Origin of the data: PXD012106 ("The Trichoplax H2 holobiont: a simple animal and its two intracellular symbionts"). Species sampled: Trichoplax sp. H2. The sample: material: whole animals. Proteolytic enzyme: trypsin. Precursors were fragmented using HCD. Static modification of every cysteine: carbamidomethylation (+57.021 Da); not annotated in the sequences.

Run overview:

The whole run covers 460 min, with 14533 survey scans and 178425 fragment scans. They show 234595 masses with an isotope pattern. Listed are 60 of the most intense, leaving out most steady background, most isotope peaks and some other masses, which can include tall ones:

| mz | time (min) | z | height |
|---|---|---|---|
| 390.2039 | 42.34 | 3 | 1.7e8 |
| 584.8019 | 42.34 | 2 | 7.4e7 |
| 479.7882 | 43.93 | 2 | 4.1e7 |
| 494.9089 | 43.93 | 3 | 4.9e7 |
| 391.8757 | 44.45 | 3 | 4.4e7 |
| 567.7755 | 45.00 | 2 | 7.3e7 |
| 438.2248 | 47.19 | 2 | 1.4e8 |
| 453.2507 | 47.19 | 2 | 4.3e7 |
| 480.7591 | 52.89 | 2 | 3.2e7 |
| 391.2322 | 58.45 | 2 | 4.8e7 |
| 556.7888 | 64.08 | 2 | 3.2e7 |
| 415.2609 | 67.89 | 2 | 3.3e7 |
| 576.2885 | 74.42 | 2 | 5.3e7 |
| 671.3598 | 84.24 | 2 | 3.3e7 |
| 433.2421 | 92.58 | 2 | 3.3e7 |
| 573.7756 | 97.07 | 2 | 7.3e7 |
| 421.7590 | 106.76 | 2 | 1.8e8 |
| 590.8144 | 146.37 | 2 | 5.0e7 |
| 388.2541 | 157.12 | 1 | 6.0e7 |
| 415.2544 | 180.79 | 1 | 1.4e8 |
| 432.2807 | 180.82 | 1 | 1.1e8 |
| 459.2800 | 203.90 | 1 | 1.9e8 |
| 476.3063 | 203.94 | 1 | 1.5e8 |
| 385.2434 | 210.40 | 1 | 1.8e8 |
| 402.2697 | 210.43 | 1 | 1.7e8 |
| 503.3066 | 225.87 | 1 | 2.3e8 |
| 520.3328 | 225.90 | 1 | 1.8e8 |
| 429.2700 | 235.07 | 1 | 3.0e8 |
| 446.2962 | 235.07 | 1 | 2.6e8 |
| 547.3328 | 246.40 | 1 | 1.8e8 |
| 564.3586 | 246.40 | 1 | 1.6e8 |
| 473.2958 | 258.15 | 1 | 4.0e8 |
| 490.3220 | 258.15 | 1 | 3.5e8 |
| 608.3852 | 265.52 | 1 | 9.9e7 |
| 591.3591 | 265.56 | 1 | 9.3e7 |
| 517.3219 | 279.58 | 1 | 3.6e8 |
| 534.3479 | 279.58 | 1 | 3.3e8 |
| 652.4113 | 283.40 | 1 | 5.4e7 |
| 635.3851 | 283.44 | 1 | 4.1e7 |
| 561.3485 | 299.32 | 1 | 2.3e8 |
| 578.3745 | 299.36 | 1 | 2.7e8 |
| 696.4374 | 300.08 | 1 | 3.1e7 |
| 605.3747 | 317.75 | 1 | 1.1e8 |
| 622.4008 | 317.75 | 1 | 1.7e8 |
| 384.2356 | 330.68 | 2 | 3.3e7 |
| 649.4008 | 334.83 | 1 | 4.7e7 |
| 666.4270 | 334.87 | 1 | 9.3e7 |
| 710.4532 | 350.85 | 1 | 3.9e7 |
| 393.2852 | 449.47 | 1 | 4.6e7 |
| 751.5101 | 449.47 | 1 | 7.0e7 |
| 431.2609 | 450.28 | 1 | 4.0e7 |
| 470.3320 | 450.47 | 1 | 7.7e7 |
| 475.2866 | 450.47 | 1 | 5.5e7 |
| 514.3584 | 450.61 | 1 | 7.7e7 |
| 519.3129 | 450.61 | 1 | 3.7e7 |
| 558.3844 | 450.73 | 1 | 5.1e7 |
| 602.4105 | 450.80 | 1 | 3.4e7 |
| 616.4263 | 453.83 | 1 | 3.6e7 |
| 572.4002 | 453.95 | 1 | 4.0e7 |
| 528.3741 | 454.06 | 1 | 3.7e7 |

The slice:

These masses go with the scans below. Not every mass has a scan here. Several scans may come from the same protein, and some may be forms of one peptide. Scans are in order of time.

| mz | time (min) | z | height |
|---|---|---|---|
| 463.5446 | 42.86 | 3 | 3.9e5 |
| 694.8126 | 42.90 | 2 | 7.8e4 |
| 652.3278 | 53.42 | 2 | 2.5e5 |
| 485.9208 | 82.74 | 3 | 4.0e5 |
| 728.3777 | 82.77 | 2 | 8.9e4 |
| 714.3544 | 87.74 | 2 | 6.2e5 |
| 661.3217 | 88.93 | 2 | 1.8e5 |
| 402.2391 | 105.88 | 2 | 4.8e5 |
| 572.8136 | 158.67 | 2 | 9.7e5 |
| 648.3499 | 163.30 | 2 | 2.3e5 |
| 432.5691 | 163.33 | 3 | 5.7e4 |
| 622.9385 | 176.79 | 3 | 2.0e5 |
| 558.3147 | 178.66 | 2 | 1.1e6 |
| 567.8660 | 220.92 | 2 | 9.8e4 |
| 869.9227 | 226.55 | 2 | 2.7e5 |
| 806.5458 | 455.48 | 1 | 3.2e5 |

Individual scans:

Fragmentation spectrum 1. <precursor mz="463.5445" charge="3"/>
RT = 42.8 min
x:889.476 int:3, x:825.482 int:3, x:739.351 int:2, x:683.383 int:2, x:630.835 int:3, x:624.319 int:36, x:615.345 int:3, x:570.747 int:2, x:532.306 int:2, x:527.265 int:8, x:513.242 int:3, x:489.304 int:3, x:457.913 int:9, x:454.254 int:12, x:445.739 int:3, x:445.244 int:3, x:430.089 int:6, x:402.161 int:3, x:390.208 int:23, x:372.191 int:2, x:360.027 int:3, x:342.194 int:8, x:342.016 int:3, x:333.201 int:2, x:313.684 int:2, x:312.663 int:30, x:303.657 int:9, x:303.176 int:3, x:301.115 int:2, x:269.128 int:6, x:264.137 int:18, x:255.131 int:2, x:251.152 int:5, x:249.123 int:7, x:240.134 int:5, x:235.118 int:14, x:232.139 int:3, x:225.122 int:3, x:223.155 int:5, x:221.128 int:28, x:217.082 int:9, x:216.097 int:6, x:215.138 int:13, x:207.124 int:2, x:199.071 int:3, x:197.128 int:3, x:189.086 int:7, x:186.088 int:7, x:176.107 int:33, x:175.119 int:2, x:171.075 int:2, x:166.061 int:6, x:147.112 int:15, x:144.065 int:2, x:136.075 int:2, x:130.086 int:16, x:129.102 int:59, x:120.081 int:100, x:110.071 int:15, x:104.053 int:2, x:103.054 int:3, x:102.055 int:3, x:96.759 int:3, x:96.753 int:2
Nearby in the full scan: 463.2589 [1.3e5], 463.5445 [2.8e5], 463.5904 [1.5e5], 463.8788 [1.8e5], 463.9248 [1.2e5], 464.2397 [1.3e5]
Leading candidate: FTDTNADPHSAGR (99%)
Protein: Fatty acid desaturase domain-containing protein (TRIADDRAFT_51148, B3SCI4, Trichoplax adhaerens)
Peaks accounted for: immonium F at 120.081, y6 at 624.319, y6(2+) at 312.663, a2 at 221.128, y4 at 390.208, y5(2+) at 264.137, immonium H at 110.071, int. PH at 235.118, y6-H2O(2+) at 303.657, int. TD at 217.082, y5 at 527.265, int. NA at 186.088, b2 at 249.123, int. TD-CO at 189.086, int. TN at 216.097, y3 at 303.176, int. DTNA at 402.161, y2 at 232.139, y10(2+) at 513.242, int. TD-H2O at 199.071, int. PH-CO at 207.124, y11(2+) at 570.747, y5-H2O(2+) at 255.131, int. NAD at 301.115, y7 at 739.351, y1 at 175.119

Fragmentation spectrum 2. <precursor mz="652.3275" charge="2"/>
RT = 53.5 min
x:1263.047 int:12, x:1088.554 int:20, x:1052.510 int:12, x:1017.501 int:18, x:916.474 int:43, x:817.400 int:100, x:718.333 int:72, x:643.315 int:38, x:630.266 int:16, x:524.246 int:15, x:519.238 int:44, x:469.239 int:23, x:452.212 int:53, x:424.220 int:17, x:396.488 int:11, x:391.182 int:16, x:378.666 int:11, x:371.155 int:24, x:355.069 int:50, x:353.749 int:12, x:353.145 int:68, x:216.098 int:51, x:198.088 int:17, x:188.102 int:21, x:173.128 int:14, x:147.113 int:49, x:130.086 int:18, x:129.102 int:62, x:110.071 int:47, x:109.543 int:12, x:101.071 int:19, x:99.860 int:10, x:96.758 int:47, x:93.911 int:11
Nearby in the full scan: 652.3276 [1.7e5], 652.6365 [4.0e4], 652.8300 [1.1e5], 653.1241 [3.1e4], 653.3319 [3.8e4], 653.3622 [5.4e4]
Leading candidate: QSATVVAQGAEDK (99%)
Protein: Nuclear pore complex protein Nup98-Nup96 (TRIADDRAFT_56476, B3RY89, Trichoplax adhaerens)
Peaks accounted for: y8 at 817.400, y7 at 718.333, y1-H2O at 129.102, b2 at 216.098, y1 at 147.113, y5 at 519.238, y9 at 916.474, precursor-H2O(2+) at 643.315, b4-NH3 at 371.155, b5-H2O at 469.239, a2 at 188.102, y11 at 1088.554, a1 at 101.071, y10 at 1017.501, y1-NH3 at 130.086, b2-H2O at 198.088, y6-NH3 at 630.266, y3 at 391.182

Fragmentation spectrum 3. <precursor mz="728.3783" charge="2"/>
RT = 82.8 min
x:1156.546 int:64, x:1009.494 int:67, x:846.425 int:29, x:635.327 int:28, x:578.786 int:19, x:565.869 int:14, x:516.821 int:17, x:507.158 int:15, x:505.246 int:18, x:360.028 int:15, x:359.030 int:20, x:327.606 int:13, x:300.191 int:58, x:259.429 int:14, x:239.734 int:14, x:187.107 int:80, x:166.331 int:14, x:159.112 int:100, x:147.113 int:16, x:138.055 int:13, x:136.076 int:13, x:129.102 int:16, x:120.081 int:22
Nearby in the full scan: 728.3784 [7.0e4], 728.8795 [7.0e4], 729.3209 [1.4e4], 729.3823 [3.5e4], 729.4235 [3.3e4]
Leading candidate: SVIFYANKEQEK (90%)
Protein: peptide-methionine (S)-S-oxide reductase (TRIADDRAFT_53202, B3RNK9, Trichoplax adhaerens)
Peaks accounted for: a2 at 159.112, b2 at 187.107, y8 at 1009.494, b3 at 300.191, y7 at 846.425, y10(2+) at 635.327, immonium F at 120.081, y9(2+) at 578.786, y8(2+) at 505.246, y1-H2O at 129.102, y1 at 147.113, immonium Y at 136.076

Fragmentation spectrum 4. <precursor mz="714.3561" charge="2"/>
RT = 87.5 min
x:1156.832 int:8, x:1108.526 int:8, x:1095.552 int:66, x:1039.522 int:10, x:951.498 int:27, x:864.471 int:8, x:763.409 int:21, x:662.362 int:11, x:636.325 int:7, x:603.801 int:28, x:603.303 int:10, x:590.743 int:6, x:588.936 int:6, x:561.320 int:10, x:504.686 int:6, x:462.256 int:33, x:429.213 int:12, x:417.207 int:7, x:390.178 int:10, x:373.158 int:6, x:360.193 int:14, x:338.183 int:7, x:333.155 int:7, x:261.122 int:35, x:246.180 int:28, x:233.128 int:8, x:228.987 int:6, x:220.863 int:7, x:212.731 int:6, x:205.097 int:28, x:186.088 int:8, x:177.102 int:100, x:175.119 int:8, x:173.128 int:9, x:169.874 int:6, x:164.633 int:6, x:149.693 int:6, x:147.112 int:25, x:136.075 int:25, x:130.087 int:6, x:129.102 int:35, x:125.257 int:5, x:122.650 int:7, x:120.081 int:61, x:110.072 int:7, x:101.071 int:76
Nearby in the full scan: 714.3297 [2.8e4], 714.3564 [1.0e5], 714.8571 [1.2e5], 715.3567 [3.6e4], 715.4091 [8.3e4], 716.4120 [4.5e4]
Leading candidate: GFQGSSTTTVSEVK (99%)
Protein: Fatty acid desaturase domain-containing protein (TRIADDRAFT_51148, B3SCI4, Trichoplax adhaerens)
Peaks accounted for: a2 at 177.102, immonium Q at 101.071, y11 at 1095.552, immonium F at 120.081, y1-H2O at 129.102, y4 at 462.256, y12-NH3(2+) at 603.801, b2 at 205.097, y2 at 246.180, y9 at 951.498, y1 at 147.112, y7 at 763.409, y5 at 561.320, y12-H2O(2+) at 603.303, b4 at 390.178, y8 at 864.471, int. QG at 186.088, b3 at 333.155, y1-NH3 at 130.087

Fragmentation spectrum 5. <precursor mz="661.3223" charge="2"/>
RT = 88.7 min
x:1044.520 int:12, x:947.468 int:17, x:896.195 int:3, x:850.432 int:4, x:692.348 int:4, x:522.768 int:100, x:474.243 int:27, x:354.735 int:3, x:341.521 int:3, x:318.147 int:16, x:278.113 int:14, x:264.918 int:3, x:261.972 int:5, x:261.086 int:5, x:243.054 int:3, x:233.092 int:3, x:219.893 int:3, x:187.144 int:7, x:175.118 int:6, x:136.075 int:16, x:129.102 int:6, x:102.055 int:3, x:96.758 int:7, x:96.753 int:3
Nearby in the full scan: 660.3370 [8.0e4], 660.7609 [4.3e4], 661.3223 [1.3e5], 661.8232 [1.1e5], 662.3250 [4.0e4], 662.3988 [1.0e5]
Leading candidate: YNPPSATDTVTR (90%)
Protein: Nuclear pore complex protein Nup98-Nup96 (TRIADDRAFT_56476, B3RY89, Trichoplax adhaerens)
Peaks accounted for: y10(2+) at 522.768, y9(2+) at 474.243, y9 at 947.468, immonium Y at 136.075, b2 at 278.113, y10 at 1044.520, y1 at 175.118, b2-NH3 at 261.086, y6 at 692.348, y8 at 850.432

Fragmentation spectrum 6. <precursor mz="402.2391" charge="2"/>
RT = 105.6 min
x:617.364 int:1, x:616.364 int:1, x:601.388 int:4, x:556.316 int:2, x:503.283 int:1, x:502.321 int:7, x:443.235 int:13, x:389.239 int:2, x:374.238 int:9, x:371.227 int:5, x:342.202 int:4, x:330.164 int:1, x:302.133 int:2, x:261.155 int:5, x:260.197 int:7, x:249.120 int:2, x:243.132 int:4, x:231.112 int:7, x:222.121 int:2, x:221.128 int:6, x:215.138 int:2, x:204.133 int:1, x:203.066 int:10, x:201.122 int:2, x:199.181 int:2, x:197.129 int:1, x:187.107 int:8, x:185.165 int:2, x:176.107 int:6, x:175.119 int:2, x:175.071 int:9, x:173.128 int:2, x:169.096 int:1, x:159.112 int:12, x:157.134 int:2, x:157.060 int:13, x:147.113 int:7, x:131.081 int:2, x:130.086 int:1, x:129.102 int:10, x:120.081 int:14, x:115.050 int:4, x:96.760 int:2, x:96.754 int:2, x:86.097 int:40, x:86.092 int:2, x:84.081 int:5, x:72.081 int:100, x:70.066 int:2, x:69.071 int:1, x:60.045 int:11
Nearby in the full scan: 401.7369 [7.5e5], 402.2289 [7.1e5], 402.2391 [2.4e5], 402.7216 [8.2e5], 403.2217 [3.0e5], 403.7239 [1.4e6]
Leading candidate: VSLELGGK picked at isotope +1 (90%)
Protein: 10-formyltetrahydrofolate dehydrogenase (TRIADDRAFT_37496, B3RUH8, Trichoplax adhaerens)
Peaks accounted for: immonium V at 72.081, immonium L/I at 86.097, a2 at 159.112, immonium S at 60.045, y1-H2O at 129.102, y4 at 374.238, b2 at 187.107, y1 at 147.113, y3 at 261.155, immonium K-NH3 at 84.081, int. GG at 115.050, int. LE at 243.132, int. SL at 201.122, int. LE-CO at 215.138, int. SL-CO at 173.128, y2 at 204.133, y1-NH3 at 130.086, y5 at 503.283, int. SLE at 330.164, y6 13C at 617.364, y6 at 616.364, b2-H2O at 169.096

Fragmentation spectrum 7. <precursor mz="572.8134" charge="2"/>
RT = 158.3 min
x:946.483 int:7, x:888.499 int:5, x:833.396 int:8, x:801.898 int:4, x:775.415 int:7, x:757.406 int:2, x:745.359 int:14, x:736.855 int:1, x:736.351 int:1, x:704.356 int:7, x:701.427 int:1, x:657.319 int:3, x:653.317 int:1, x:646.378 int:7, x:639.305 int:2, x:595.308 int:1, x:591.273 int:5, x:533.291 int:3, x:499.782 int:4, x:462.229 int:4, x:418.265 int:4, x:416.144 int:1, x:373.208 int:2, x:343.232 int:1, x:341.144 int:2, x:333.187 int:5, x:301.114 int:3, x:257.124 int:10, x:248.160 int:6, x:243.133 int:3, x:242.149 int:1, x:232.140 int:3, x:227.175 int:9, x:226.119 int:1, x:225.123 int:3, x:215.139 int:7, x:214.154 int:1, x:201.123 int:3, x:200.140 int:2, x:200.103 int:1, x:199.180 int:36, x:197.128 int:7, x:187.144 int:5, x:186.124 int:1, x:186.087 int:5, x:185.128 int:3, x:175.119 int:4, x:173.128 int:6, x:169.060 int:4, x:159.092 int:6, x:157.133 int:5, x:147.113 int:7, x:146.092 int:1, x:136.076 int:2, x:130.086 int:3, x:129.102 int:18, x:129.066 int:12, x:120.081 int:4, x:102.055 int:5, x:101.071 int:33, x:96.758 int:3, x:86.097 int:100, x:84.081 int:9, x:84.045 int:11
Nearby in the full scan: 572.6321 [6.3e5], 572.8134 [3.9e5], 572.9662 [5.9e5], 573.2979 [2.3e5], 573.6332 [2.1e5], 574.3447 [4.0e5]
Leading candidate: GAQLELDGITK (99%)
Protein: MPN domain-containing protein (TRIADDRAFT_23419, B3RVP1, Trichoplax adhaerens)
Peaks accounted for: immonium L/I at 86.097, a2 at 101.071, y1-H2O at 129.102, b2 at 129.066, immonium E-H2O at 84.045, b3 at 257.124, immonium K-NH3 at 84.081, y1 at 147.113, y7 at 775.415, y6 at 646.378, int. IT at 215.139, int. IT-H2O at 197.128, y2 at 248.160, y8 at 888.499, immonium E at 102.055, int. IT-CO at 187.144, y9-H2O(2+) at 499.782, y4 at 418.265, int. LE at 243.133, y5 at 533.291, y1-NH3 at 130.086, int. LE-H2O at 225.123, y7-H2O at 757.406, b6-NH3 at 595.308, int. QL-CO at 214.154, y3-H2O at 343.232, int. QL at 242.149, int. AQ at 200.103
Probable co-eluting peptide: ILGQDDKIELEETGR (3+), giving y1 at 175.119, b2 at 227.175, y2 at 232.140, y3 at 333.187, y4 at 462.229, y5 at 591.273, y6 at 704.356, y7 at 833.396, y8 at 946.483

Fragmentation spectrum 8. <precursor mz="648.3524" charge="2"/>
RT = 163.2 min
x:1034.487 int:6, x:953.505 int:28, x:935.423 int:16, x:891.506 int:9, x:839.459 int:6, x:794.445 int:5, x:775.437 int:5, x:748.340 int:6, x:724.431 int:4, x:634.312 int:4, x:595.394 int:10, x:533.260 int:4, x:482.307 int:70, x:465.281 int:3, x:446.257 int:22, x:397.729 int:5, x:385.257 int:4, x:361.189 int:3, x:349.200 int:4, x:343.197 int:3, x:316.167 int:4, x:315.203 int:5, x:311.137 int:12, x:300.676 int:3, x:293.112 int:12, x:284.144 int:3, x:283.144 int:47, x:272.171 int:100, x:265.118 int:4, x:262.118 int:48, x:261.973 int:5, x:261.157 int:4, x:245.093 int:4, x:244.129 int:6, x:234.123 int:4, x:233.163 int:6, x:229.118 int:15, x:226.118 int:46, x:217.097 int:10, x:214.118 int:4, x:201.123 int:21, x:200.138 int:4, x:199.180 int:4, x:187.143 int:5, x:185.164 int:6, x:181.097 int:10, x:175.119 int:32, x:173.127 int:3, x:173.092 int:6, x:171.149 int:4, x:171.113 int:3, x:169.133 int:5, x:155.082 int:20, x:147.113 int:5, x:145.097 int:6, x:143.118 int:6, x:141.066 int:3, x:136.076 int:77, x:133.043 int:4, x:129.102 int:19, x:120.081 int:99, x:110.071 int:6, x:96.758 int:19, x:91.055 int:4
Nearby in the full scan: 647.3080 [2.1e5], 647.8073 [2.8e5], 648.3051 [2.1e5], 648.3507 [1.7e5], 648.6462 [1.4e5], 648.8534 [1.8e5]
Leading candidate: ATAVNDELPPLR (99%)
Protein: Fatty acid desaturase domain-containing protein (TRIADDRAFT_51148, B3SCI4, Trichoplax adhaerens)
Peaks accounted for: y4 at 482.307, b3-H2O at 226.118, y1 at 175.119, y8 at 953.505, b2-H2O at 155.082, y5 at 595.394, b3 at 244.129, y7 at 839.459, b2 at 173.092, a2 at 145.097, a4 at 315.203, y6 at 724.431, y3 at 385.257, y4-NH3 at 465.281, b4 at 343.197

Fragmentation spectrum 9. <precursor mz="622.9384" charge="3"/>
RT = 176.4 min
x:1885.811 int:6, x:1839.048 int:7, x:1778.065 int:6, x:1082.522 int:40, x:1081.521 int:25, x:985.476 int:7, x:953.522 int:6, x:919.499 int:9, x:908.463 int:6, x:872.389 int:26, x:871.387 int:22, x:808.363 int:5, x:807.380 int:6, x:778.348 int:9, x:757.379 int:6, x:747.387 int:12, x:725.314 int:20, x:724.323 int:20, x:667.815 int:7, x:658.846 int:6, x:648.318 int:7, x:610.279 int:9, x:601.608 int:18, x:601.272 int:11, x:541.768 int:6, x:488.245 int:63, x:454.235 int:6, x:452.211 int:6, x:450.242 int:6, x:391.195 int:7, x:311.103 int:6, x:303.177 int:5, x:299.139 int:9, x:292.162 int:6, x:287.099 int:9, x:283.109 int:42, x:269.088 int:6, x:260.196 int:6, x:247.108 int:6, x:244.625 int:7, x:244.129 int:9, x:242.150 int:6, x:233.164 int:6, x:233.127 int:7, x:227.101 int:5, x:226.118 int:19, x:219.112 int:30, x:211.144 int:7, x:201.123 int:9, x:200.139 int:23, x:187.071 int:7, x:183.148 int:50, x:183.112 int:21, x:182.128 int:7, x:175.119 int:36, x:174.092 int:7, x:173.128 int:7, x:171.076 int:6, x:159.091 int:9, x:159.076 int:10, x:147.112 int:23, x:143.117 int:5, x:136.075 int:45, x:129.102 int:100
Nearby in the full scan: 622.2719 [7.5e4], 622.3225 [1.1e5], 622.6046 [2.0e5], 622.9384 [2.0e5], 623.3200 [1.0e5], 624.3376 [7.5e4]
Leading candidate: not identified

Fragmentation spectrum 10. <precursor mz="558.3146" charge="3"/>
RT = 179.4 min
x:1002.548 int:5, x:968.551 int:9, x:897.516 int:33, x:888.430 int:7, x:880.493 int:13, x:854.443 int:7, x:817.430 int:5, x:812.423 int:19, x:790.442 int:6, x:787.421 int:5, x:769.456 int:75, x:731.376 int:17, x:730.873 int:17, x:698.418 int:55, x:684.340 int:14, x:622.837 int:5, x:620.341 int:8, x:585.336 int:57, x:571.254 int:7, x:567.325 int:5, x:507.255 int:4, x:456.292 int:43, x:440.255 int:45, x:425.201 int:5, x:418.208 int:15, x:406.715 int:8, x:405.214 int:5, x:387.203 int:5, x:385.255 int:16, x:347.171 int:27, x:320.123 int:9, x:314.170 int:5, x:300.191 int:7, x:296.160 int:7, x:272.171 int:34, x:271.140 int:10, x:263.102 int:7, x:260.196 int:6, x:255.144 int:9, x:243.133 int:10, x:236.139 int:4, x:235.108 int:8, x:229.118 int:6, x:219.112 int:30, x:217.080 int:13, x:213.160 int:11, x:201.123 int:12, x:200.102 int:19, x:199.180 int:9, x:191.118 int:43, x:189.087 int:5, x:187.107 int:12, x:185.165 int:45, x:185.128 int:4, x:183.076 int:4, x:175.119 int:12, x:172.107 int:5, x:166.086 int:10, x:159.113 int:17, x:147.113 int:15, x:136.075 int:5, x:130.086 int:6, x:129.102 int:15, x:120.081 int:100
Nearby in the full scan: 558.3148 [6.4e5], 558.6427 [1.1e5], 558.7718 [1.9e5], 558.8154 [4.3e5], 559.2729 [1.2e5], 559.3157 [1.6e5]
Leading candidate: no confident match

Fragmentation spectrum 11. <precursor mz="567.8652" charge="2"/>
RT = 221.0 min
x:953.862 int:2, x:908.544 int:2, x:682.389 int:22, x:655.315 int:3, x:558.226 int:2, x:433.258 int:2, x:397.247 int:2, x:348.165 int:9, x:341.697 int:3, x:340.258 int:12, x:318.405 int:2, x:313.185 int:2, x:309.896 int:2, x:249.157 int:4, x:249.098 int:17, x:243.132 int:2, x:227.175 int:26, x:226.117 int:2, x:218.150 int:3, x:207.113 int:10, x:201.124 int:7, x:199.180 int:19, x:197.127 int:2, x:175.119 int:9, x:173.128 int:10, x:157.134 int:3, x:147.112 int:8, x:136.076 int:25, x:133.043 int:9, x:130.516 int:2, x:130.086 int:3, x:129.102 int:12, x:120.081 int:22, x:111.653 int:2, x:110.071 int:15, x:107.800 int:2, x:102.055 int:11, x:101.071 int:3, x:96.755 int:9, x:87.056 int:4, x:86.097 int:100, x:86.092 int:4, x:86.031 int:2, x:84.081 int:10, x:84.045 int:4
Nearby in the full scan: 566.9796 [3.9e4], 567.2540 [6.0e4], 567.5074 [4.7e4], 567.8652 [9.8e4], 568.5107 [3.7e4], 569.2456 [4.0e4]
Leading candidate: LLLLPVNQPK (90%)
Protein: Nuclear pore complex protein Nup98-Nup96 (TRIADDRAFT_56476, B3RY89, Trichoplax adhaerens)
Peaks accounted for: immonium L/I at 86.097, b2 at 227.175, y6 at 682.389, a2 at 199.180, y1-H2O at 129.102, b3 at 340.258, immonium K-NH3 at 84.081, y1 at 147.112, immonium Q-NH3 at 84.045, immonium N at 87.056, y6(2+) at 341.697, y1-NH3 at 130.086, immonium Q at 101.071, int. PV at 197.127, int. QP at 226.117, y8 at 908.544

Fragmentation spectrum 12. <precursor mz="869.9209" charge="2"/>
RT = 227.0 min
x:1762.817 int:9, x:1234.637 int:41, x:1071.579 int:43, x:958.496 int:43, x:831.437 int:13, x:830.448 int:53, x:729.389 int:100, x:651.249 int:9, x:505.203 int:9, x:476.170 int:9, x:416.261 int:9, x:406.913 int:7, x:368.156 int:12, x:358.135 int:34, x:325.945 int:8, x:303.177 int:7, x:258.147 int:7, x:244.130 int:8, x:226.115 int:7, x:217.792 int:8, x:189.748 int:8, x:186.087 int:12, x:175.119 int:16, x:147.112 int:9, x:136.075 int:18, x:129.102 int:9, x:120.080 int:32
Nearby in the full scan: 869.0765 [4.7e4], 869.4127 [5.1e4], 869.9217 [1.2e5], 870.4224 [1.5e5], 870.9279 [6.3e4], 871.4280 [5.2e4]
Leading candidate: no peptide assigned

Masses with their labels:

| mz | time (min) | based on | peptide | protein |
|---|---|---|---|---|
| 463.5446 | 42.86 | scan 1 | FTDTNADPHSAGR | Fatty acid desaturase domain-containing protein (B3SCI4) |
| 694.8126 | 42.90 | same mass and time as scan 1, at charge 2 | FTDTNADPHSAGR | Fatty acid desaturase domain-containing protein (B3SCI4) |
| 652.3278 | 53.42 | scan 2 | QSATVVAQGAEDK | Nuclear pore complex protein Nup98-Nup96 (B3RY89) |
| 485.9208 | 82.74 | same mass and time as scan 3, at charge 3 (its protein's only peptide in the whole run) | SVIFYANKEQEK | peptide-methionine (S)-S-oxide reductase (B3RNK9) (rests on one peptide) |
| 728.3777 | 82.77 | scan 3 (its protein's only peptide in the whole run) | SVIFYANKEQEK | peptide-methionine (S)-S-oxide reductase (B3RNK9) (rests on one peptide) |
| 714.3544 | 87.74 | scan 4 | GFQGSSTTTVSEVK | Fatty acid desaturase domain-containing protein (B3SCI4) |
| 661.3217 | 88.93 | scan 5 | YNPPSATDTVTR | Nuclear pore complex protein Nup98-Nup96 (B3RY89) |
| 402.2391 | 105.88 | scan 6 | VSLELGGK picked at isotope +1 | 10-formyltetrahydrofolate dehydrogenase (B3RUH8) |
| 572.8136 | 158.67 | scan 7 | GAQLELDGITK | MPN domain-containing protein (B3RVP1) |
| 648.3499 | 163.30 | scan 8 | ATAVNDELPPLR | Fatty acid desaturase domain-containing protein (B3SCI4) |
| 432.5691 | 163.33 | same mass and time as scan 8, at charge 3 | ATAVNDELPPLR | Fatty acid desaturase domain-containing protein (B3SCI4) |
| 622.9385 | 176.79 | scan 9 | unassigned | - |
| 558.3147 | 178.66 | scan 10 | unassigned | - |
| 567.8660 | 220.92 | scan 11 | LLLLPVNQPK | Nuclear pore complex protein Nup98-Nup96 (B3RY89) |
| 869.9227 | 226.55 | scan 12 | unassigned | - |
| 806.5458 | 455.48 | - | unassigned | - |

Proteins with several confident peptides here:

- Scans 1, 4 and 8: 3 peptides of Fatty acid desaturase domain-containing protein (TRIADDRAFT_51148, B3SCI4, Trichoplax adhaerens). These scans cover residues 2-15, 18-29 and 124-136 of its 318 residues.
- Scans 2, 5 and 11: 3 peptides of Nuclear pore complex protein Nup98-Nup96 (TRIADDRAFT_56476, B3RY89, Trichoplax adhaerens). These scans cover residues 151-162, 1125-1134 and 1261-1273 of its 1813 residues.